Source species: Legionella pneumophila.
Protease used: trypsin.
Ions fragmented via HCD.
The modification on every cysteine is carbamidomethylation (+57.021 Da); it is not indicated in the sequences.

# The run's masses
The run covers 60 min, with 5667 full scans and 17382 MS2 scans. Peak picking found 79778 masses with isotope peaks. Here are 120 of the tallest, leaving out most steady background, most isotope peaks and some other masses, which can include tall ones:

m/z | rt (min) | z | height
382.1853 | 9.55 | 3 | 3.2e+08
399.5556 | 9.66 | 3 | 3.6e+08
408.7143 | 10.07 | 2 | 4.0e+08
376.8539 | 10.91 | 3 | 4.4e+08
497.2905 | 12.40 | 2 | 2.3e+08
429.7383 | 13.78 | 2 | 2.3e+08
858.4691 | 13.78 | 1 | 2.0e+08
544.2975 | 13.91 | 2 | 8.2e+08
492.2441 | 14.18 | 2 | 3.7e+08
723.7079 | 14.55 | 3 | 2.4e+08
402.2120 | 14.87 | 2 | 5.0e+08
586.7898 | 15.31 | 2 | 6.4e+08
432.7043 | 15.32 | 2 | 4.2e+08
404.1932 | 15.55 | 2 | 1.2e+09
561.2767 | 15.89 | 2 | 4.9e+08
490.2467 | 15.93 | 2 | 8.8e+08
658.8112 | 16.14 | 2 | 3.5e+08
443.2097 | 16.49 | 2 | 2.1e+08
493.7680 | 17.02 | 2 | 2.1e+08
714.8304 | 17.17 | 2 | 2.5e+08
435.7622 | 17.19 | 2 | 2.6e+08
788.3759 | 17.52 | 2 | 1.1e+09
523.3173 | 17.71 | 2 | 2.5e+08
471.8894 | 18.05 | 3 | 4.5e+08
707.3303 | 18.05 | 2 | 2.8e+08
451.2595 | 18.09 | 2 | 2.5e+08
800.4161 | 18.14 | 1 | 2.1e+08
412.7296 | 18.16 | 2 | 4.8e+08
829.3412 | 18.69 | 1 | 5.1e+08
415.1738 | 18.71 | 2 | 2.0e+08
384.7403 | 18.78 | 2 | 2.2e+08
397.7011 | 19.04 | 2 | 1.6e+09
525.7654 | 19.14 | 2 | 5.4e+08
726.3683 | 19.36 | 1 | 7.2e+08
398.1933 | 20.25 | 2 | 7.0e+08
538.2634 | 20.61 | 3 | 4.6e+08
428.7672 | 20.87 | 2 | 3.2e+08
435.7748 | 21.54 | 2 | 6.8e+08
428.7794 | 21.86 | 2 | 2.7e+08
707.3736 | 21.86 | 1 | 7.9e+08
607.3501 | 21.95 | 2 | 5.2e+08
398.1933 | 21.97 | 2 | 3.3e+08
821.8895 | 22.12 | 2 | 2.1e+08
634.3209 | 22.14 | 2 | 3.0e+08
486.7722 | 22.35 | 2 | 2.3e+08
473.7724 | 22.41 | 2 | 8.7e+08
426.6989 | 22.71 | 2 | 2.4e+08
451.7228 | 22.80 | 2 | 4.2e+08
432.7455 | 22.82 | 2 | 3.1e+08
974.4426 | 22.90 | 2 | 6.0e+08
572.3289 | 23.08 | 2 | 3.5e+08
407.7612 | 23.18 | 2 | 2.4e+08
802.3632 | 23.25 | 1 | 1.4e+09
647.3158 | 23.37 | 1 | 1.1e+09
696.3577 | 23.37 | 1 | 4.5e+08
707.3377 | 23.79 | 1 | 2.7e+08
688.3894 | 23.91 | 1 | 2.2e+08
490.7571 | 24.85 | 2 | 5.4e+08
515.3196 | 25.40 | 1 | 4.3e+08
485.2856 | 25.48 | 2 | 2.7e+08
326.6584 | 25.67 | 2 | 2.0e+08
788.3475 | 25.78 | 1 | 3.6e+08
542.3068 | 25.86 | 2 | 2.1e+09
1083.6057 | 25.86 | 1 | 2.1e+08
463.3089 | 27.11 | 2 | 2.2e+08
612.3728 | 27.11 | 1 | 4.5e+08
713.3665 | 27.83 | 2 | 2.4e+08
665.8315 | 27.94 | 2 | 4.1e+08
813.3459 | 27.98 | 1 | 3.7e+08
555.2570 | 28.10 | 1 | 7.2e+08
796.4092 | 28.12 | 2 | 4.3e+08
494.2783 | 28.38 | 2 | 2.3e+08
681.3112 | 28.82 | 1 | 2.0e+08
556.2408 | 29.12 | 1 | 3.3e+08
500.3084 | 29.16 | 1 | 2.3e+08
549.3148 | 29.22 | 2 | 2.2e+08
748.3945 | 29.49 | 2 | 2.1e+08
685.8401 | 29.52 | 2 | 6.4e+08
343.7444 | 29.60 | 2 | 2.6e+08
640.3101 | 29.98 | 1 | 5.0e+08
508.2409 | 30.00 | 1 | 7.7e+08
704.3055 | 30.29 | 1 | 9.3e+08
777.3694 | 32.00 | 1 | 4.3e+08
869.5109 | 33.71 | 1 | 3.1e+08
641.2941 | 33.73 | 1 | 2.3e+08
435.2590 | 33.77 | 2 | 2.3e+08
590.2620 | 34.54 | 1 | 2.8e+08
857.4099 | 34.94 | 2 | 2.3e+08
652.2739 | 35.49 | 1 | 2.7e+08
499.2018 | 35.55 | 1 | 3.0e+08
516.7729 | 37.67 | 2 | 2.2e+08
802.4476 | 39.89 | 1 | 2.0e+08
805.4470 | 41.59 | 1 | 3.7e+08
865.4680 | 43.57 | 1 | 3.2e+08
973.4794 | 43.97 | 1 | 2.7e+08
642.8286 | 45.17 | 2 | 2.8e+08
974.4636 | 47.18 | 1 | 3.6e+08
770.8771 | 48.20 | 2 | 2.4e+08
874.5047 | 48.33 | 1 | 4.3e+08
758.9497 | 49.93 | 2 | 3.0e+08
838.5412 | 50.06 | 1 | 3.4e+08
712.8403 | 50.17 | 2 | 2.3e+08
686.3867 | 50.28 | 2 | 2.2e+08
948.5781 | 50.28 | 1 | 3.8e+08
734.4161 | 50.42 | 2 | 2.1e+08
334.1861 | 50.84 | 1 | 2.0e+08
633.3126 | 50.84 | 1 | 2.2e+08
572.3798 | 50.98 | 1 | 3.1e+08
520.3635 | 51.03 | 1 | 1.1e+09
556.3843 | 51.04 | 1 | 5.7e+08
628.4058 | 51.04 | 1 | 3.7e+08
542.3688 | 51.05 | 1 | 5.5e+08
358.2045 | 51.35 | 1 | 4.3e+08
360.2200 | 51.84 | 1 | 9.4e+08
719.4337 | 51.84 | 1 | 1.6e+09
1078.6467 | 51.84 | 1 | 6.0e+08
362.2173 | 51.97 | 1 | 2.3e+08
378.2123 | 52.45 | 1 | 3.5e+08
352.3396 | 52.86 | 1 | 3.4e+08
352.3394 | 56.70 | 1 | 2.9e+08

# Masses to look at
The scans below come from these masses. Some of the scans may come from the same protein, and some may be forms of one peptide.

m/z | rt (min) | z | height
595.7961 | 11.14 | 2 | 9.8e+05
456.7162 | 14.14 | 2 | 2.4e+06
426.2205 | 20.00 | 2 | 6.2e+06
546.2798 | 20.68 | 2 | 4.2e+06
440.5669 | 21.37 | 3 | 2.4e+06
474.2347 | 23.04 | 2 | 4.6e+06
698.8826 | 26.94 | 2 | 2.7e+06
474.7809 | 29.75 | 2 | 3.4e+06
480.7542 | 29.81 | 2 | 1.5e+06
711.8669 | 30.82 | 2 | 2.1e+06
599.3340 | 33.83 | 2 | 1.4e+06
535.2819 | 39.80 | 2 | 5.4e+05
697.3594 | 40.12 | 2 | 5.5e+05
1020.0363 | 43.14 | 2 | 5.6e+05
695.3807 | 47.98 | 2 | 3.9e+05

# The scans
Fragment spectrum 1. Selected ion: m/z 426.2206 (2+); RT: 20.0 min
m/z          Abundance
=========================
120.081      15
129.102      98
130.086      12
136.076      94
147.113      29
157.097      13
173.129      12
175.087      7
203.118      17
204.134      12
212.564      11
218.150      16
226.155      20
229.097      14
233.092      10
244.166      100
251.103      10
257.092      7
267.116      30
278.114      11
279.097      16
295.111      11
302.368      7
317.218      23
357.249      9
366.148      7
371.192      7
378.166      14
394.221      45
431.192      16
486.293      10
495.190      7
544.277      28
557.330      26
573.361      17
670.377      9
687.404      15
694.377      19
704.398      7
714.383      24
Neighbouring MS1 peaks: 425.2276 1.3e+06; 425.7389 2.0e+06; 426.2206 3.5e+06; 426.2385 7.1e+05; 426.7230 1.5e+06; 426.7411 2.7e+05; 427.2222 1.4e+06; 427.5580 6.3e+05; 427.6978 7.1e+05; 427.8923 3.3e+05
Sequence: M[Oxidation]FAEIPK (possible, 50%); alternatively M[Oxidation]FAELPK (possible, 50%)
I/L variants: identical fragment masses.
Source protein: DUF3141 domain-containing protein (JBJ86_15055, A0AAN5T208)
Labelled peaks (top candidate): 147.113 = y1; 244.166 = y2; 357.249 = y3; 486.293 = y4; 557.330 = y5; 704.398 = y6; 295.111 = b2; 366.148 = b3; 495.190 = b4; 129.102 = y1-H2O; 130.086 = y1-NH3; 226.155 = y2-H2O; 431.192 = b4-CH4SO; 544.277 = b5-CH4SO; 267.116 = a2; 394.221 = precursor-CH4SO 2+; 120.081 = imm F

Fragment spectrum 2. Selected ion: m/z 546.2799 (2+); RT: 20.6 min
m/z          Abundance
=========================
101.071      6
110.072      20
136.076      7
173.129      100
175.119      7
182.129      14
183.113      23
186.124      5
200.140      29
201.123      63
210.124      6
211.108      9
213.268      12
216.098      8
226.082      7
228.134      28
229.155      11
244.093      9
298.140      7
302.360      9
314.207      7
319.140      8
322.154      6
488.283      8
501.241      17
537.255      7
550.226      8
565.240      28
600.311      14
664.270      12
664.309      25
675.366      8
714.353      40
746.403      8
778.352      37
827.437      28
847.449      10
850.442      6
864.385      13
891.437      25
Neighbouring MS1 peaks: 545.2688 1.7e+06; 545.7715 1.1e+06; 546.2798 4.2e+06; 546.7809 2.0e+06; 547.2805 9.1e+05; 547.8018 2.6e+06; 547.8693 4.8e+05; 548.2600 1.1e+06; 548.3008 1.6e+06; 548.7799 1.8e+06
Sequence: SLLNVNEM[Oxidation]R (confident, 99%)
Source protein: DUF3141 domain-containing protein (JBJ86_15055, A0AAN5T208)
Labelled peaks: 175.119 = y1; 322.154 = y2; 565.240 = y4; 664.309 = y5; 778.352 = y6; 891.437 = y7; 201.123 = b2; 314.207 = b3; 501.241 = y4-CH4SO; 600.311 = y5-CH4SO; 714.353 = y6-CH4SO; 827.437 = y7-CH4SO; 183.113 = b2-H2O; 173.129 = a2; 200.140 = internal LN-CO; 216.098 = internal NE-CO; 226.082 = internal NE-H2O; 228.134 = internal LN; 244.093 = internal NE

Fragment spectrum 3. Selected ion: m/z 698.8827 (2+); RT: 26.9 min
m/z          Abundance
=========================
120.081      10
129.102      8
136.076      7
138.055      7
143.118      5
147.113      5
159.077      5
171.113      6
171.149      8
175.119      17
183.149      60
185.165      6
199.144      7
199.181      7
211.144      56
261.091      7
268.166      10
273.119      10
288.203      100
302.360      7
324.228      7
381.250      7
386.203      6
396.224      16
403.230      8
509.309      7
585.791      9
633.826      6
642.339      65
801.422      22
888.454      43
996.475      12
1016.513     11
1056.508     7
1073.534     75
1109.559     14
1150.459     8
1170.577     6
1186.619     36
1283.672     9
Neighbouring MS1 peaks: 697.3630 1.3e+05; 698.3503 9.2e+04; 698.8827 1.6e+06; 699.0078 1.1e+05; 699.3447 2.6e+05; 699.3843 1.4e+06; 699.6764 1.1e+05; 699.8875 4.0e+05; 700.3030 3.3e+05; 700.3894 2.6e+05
Sequence: IPLGQSGNNLDLR (possible, 50%); alternatively IPIGQSGNNLDLR (possible, 50%)
I/L variants: identical fragment masses.
Source protein: DUF3141 domain-containing protein (JBJ86_15055, A0AAN5T208)
Labelled peaks (top candidate): 175.119 = y1; 288.203 = y2; 403.230 = y3; 801.422 = y7; 888.454 = y8; 1016.513 = y9; 1073.534 = y10; 1186.619 = y11; 1283.672 = y12; 642.339 = y12 2+; 211.144 = b2; 324.228 = b3; 381.250 = b4; 509.309 = b5; 1109.559 = b11; 386.203 = y3-NH3; 1056.508 = y10-NH3; 633.826 = y12-NH3 2+; 183.149 = a2; 143.118 = internal LG-CO; 171.113 = internal LG; 268.166 = internal PLG; 273.119 = internal GQS; 396.224 = internal PLGQ

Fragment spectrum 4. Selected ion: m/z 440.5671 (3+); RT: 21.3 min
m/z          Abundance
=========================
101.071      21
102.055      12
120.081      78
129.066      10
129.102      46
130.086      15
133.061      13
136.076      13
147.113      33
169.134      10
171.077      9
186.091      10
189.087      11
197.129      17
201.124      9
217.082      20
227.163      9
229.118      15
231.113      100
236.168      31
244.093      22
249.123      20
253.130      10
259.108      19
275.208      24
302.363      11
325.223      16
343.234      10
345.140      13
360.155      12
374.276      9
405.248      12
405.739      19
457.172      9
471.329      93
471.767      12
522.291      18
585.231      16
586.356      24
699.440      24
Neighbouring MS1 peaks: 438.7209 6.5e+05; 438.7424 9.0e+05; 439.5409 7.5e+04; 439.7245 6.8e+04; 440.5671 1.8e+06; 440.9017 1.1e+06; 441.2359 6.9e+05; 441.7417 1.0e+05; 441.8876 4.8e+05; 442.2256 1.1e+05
Sequence: EFTDQLDPVKK (confident, 99%)
Source protein: Class I SAM-dependent methyltransferase (JBJ86_03265, A0AAN5PEX7)
Labelled peaks: 147.113 = y1; 275.208 = y2; 374.276 = y3; 471.329 = y4; 236.168 = y4 2+; 586.356 = y5; 699.440 = y6; 471.767 = y8 2+; 522.291 = y9 2+; 129.102 = y1-H2O; 130.086 = y1-NH3; 405.248 = y7-H2O 2+; 405.739 = y7-NH3 2+; 259.108 = b2-H2O; 360.155 = b3-H2O; 102.055 = a1; 249.123 = a2; 169.134 = internal PV-CO; 189.087 = internal TD-CO; 197.129 = internal PV; 201.124 = internal LD-CO; 217.082 = internal TD; 229.118 = internal LD; 244.093 = internal DQ; 325.223 = internal PVK; 345.140 = internal TDQ; 101.071 = imm Q; 120.081 = imm F

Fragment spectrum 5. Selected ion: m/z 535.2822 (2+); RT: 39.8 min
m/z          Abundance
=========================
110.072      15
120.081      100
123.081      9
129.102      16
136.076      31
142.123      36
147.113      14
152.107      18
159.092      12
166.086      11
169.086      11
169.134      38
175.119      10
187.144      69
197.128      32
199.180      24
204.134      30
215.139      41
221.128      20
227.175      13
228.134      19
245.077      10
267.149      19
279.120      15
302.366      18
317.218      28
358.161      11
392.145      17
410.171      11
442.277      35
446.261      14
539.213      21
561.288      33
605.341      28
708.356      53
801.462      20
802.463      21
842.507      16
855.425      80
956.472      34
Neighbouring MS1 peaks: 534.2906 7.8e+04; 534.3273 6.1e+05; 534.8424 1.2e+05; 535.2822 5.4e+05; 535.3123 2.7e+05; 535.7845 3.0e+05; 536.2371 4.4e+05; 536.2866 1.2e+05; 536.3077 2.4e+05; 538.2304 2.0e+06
Sequence: LTFFDEIGK (confident, 99%)
Source protein: Class I SAM-dependent methyltransferase (JBJ86_03265, A0AAN5PEX7)
Labelled peaks: 147.113 = y1; 204.134 = y2; 317.218 = y3; 446.261 = y4; 561.288 = y5; 708.356 = y6; 855.425 = y7; 956.472 = y8; 215.139 = b2; 129.102 = y1-H2O; 197.128 = b2-H2O; 187.144 = a2; 245.077 = internal DE; 358.161 = internal DEI; 392.145 = internal FDE; 410.171 = internal FFD; 539.213 = internal FFDE; 120.081 = imm F
Probable second peptide in the scan: FPHPPLLPVYPVAR [z=3] - 175.119 = y1; 442.277 = y4; 605.341 = y5; 801.462 = y7; 802.463 = b7

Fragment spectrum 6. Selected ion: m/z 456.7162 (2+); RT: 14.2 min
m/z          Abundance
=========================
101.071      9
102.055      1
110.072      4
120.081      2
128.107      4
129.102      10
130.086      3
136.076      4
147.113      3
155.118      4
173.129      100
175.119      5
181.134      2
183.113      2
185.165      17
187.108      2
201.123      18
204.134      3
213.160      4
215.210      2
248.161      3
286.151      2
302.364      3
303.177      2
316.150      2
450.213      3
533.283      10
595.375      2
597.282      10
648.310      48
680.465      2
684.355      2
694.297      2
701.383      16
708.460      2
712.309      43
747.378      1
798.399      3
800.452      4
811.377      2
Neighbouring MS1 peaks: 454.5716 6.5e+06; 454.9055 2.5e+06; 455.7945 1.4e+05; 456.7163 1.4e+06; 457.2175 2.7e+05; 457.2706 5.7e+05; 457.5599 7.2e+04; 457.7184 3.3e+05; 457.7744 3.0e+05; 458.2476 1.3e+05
Sequence: TVDFM[Oxidation]QR (confident, 99%)
Source protein: DUF3141 domain-containing protein (JBJ86_15055, A0AAN5T208)
Labelled peaks: 175.119 = y1; 303.177 = y2; 450.213 = y3; 597.282 = y4; 712.309 = y5; 811.377 = y6; 201.123 = b2; 316.150 = b3; 286.151 = y2-NH3; 533.283 = y4-CH4SO; 648.310 = y5-CH4SO; 694.297 = y5-H2O; 747.378 = y6-CH4SO; 183.113 = b2-H2O; 173.129 = a2; 101.071 = imm Q; 120.081 = imm F

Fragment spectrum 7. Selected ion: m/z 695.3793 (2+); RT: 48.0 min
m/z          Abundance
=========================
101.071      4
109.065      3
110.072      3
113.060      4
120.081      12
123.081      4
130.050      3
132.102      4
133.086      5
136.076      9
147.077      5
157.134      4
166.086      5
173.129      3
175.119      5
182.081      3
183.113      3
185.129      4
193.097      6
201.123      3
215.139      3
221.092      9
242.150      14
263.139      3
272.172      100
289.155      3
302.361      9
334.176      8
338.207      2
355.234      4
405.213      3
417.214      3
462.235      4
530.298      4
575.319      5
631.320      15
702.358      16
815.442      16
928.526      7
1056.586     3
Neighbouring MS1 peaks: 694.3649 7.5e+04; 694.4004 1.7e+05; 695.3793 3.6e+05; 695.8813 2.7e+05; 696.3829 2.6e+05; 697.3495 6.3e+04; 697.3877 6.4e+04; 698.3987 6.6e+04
Sequence: GYIQLLAPFDPR (confident, 99%)
Source protein: DUF3141 domain-containing protein (JBJ86_15055, A0AAN5T208)
Labelled peaks: 175.119 = y1; 272.172 = y2; 631.320 = y5; 702.358 = y6; 815.442 = y7; 928.526 = y8; 1056.586 = y9; 221.092 = b2; 334.176 = b3; 462.235 = b4; 575.319 = b5; 193.097 = a2; 157.134 = internal LA-CO; 185.129 = internal LA; 242.150 = internal IQ; 355.234 = internal IQL; 405.213 = internal YIQ; 101.071 = imm Q; 120.081 = imm F; 136.076 = imm Y

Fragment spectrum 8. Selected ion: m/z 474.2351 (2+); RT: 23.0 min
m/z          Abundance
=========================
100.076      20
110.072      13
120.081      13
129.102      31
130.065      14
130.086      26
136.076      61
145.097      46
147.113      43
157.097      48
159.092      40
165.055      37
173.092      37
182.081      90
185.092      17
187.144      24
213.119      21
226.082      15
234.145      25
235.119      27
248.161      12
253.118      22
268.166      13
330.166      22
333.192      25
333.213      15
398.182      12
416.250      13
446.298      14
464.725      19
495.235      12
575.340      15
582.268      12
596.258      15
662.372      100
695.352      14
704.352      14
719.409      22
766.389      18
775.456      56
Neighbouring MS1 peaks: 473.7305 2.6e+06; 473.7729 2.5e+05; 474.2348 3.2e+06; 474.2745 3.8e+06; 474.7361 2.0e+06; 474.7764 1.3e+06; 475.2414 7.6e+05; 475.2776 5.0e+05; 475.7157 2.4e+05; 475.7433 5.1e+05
Sequence: SPPHYLAY (possible, 50%); alternatively SPPHYIAY (possible, 50%)
I/L variants: identical fragment masses.
Source protein: DUF3141 domain-containing protein (JBJ86_15055, A0AAN5T208)
Labelled peaks (top candidate): 182.081 = y1; 253.118 = y2; 185.092 = b2; 582.268 = b5; 695.352 = b6; 766.389 = b7; 157.097 = a2; 398.182 = internal PHY; 495.235 = internal PPHY; 110.072 = imm H; 136.076 = imm Y

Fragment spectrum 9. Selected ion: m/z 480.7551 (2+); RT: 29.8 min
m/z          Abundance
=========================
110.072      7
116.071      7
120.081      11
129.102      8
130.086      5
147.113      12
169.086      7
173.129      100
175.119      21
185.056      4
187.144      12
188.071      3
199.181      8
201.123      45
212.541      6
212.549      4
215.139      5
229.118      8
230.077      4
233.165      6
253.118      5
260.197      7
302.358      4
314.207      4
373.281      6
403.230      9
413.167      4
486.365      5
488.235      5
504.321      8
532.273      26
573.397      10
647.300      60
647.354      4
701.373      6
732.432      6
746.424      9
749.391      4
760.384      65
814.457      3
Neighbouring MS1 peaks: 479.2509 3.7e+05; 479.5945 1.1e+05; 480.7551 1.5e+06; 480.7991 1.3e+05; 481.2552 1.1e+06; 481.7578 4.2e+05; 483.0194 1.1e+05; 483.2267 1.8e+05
Sequence: SLIDEIDR (confident, 99%)
Source protein: Class I SAM-dependent methyltransferase (JBJ86_03265, A0AAN5PEX7)
Labelled peaks: 175.119 = y1; 403.230 = y3; 532.273 = y4; 647.300 = y5; 760.384 = y6; 201.123 = b2; 314.207 = b3; 173.129 = a2; 229.118 = internal ID

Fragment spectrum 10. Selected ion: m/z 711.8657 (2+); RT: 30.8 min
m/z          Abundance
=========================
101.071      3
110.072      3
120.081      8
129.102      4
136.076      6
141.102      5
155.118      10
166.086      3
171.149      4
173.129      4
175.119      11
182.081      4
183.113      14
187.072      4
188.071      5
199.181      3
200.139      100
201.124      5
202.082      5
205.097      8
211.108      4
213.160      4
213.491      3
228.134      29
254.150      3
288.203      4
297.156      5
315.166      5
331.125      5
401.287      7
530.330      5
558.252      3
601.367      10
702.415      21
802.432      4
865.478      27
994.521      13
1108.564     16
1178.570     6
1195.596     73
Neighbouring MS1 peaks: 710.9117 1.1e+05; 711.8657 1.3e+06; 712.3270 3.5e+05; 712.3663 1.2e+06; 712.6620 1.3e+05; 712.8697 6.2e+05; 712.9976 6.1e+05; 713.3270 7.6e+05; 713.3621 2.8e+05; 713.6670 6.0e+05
Sequence: NISNEYTAELIR (confident, 99%)
Source protein: DUF3141 domain-containing protein (JBJ86_15055, A0AAN5T208)
Labelled peaks: 175.119 = y1; 288.203 = y2; 401.287 = y3; 530.330 = y4; 601.367 = y5; 702.415 = y6; 865.478 = y7; 994.521 = y8; 1108.564 = y9; 1195.596 = y10; 228.134 = b2; 315.166 = b3; 558.252 = b5; 1178.570 = y10-NH3; 211.108 = b2-NH3; 297.156 = b3-H2O; 200.139 = a2; 173.129 = internal IS-CO; 183.113 = internal IS-H2O; 201.124 = internal IS; 202.082 = internal SN; 331.125 = internal SNE; 136.076 = imm Y

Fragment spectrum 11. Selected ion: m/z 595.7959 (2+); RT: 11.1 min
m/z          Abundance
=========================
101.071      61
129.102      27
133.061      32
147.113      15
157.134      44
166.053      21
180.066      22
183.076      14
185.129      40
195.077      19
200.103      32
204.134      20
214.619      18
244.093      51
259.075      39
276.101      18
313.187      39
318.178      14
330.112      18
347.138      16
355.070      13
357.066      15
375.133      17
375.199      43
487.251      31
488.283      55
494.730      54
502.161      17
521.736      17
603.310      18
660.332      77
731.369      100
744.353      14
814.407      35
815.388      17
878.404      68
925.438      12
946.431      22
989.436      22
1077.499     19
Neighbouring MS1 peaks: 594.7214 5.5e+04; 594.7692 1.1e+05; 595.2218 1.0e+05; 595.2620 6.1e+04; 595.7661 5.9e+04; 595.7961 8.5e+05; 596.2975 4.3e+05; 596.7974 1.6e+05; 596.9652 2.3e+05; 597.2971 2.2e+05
Sequence: IAQM[Oxidation]AGDLGNGK (confident, 99%)
Source protein: DUF3141 domain-containing protein (JBJ86_15055, A0AAN5T208)
Labelled peaks: 147.113 = y1; 204.134 = y2; 318.178 = y3; 375.199 = y4; 488.283 = y5; 603.310 = y6; 660.332 = y7; 731.369 = y8; 878.404 = y9; 1077.499 = y11; 185.129 = b2; 313.187 = b3; 129.102 = y1-H2O; 814.407 = y9-CH4SO; 989.436 = y10-NH3; 494.730 = y10-H2O 2+; 157.134 = a2; 200.103 = internal AQ; 244.093 = internal AGD; 276.101 = internal QM[Oxidation]; 347.138 = internal AQM[Oxidation]; 101.071 = imm Q

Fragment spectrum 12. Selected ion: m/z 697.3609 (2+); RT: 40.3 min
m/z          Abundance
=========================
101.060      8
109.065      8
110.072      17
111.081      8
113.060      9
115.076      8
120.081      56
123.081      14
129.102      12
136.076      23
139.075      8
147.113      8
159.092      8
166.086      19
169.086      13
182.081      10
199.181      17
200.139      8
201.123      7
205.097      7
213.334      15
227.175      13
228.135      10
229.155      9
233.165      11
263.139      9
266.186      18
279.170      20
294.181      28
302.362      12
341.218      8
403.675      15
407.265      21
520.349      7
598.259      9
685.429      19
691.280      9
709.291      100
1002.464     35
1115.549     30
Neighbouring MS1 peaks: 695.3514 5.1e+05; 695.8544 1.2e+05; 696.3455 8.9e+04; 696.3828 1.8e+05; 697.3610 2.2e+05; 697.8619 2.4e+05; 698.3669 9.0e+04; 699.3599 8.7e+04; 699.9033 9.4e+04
Sequence: HEQEGQPPVLIF (probable, 90%)
Source protein: DUF3141 domain-containing protein (JBJ86_15055, A0AAN5T208)
Labelled peaks: 166.086 = y1; 279.170 = y2; 685.429 = y6; 709.291 = b6; 403.675 = b7 2+; 1002.464 = b9; 1115.549 = b10; 691.280 = b6-H2O; 199.181 = internal LI-CO; 227.175 = internal LI; 294.181 = internal PPV; 407.265 = internal PPVL; 520.349 = internal PPVLI; 110.072 = imm H; 120.081 = imm F

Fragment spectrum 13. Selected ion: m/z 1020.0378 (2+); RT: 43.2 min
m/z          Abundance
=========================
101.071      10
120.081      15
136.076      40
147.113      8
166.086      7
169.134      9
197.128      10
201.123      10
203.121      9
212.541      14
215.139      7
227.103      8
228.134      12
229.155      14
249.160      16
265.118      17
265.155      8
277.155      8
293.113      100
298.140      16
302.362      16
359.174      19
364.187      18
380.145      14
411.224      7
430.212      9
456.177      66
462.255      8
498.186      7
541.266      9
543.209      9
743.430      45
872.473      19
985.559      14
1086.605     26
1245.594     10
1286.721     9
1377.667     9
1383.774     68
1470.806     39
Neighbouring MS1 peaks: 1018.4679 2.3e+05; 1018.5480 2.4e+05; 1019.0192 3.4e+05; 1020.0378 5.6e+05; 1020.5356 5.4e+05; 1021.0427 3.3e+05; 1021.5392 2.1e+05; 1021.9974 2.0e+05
Sequence: YEYISPSLTIEPAIESVK (confident, 99%)
Source protein: Class I SAM-dependent methyltransferase (JBJ86_03265, A0AAN5PEX7)
Labelled peaks: 147.113 = y1; 462.255 = y4; 743.430 = y7; 872.473 = y8; 985.559 = y9; 1086.605 = y10; 1286.721 = y12; 1383.774 = y13; 1470.806 = y14; 293.113 = b2; 456.177 = b3; 229.155 = y2-NH3; 265.118 = a2; 197.128 = internal LT-H2O; 201.123 = internal IS; 215.139 = internal LT; 227.103 = internal EP; 249.160 = internal YI-CO; 277.155 = internal YI; 298.140 = internal EPA; 364.187 = internal YIS; 411.224 = internal IEPA; 136.076 = imm Y

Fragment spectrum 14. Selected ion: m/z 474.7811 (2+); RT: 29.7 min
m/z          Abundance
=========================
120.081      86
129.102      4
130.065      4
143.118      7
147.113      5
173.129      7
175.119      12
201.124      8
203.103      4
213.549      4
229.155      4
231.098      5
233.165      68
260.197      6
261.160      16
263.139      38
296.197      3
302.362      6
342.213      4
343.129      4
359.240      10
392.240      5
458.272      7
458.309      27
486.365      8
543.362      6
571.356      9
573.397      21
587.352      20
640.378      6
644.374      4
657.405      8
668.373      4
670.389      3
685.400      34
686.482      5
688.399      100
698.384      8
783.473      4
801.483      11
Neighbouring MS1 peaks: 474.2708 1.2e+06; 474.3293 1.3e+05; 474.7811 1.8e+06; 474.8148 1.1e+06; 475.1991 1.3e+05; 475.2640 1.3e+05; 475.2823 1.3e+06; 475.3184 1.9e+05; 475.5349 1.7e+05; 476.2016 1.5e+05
Sequence: FLTEVALR (confident, 99%)
Source protein: DUF3141 domain-containing protein (JBJ86_15055, A0AAN5T208)
Labelled peaks: 175.119 = y1; 359.240 = y3; 458.309 = y4; 587.352 = y5; 688.399 = y6; 801.483 = y7; 261.160 = b2; 342.213 = y3-NH3; 670.389 = y6-H2O; 783.473 = y7-H2O; 392.240 = y7-H2O 2+; 233.165 = a2; 203.103 = internal TE-CO; 231.098 = internal TE; 120.081 = imm F

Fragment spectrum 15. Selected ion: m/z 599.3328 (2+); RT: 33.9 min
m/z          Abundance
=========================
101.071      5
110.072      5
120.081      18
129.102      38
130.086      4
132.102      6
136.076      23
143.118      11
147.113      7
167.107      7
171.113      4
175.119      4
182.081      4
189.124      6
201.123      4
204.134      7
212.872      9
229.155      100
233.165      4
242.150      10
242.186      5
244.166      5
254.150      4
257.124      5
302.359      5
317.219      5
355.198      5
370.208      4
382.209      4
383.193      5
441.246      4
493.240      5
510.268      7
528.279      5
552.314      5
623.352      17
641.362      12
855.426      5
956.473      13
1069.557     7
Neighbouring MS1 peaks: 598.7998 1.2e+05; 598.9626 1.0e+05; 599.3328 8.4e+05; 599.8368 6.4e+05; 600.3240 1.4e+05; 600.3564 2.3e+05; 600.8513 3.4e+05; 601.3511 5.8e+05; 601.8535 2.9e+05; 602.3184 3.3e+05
Relative to scan 5, this peptide measures about 128.10 Da heavier. Shared peaks include that scan's y1, y2, y3, y7 and y8.
Sequence: KLTFFDEIGK (confident, 99%)
Source protein: Class I SAM-dependent methyltransferase (JBJ86_03265, A0AAN5PEX7)
Labelled peaks: 147.113 = y1; 204.134 = y2; 317.219 = y3; 855.426 = y7; 956.473 = y8; 1069.557 = y9; 242.186 = b2; 129.102 = y1-H2O; 130.086 = y1-NH3; 120.081 = imm F

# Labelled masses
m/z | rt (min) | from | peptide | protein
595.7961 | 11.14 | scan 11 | IAQM[Oxidation]AGDLGNGK | DUF3141 domain-containing protein (A0AAN5T208)
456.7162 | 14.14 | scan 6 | TVDFM[Oxidation]QR | DUF3141 domain-containing protein (A0AAN5T208)
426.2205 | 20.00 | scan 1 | M[Oxidation]FAEIPK (I or L uncertain) | DUF3141 domain-containing protein (A0AAN5T208)
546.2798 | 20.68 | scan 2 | SLLNVNEM[Oxidation]R | DUF3141 domain-containing protein (A0AAN5T208)
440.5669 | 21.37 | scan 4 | EFTDQLDPVKK | Class I SAM-dependent methyltransferase (A0AAN5PEX7)
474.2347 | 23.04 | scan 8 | SPPHYLAY (I or L uncertain) | DUF3141 domain-containing protein (A0AAN5T208)
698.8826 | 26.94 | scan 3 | IPLGQSGNNLDLR (I or L uncertain) | DUF3141 domain-containing protein (A0AAN5T208)
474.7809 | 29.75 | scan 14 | FLTEVALR | DUF3141 domain-containing protein (A0AAN5T208)
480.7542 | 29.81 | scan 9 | SLIDEIDR | Class I SAM-dependent methyltransferase (A0AAN5PEX7)
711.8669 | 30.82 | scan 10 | NISNEYTAELIR | DUF3141 domain-containing protein (A0AAN5T208)
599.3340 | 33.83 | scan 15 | KLTFFDEIGK | Class I SAM-dependent methyltransferase (A0AAN5PEX7)
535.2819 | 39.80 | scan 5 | LTFFDEIGK | Class I SAM-dependent methyltransferase (A0AAN5PEX7)
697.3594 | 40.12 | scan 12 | HEQEGQPPVLIF | DUF3141 domain-containing protein (A0AAN5T208)
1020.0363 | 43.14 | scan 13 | YEYISPSLTIEPAIESVK | Class I SAM-dependent methyltransferase (A0AAN5PEX7)
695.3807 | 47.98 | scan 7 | GYIQLLAPFDPR | DUF3141 domain-containing protein (A0AAN5T208)

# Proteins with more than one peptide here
- Scans 1, 2, 3, 6, 7, 8, 10, 11, 12 and 14: 10 peptides of DUF3141 domain-containing protein (JBJ86_15055, A0AAN5T208). These scans cover residues 1-7, 66-72, 90-101, 195-202, 266-277, 325-333, 350-362, 460-467, 511-522 and 599-610 of its 752 residues.
- Scans 4, 5, 9, 13 and 15: 5 peptides of Class I SAM-dependent methyltransferase (JBJ86_03265, A0AAN5PEX7). These scans cover residues 28-38, 110-117, 192-201 and 218-235 of its 247 residues.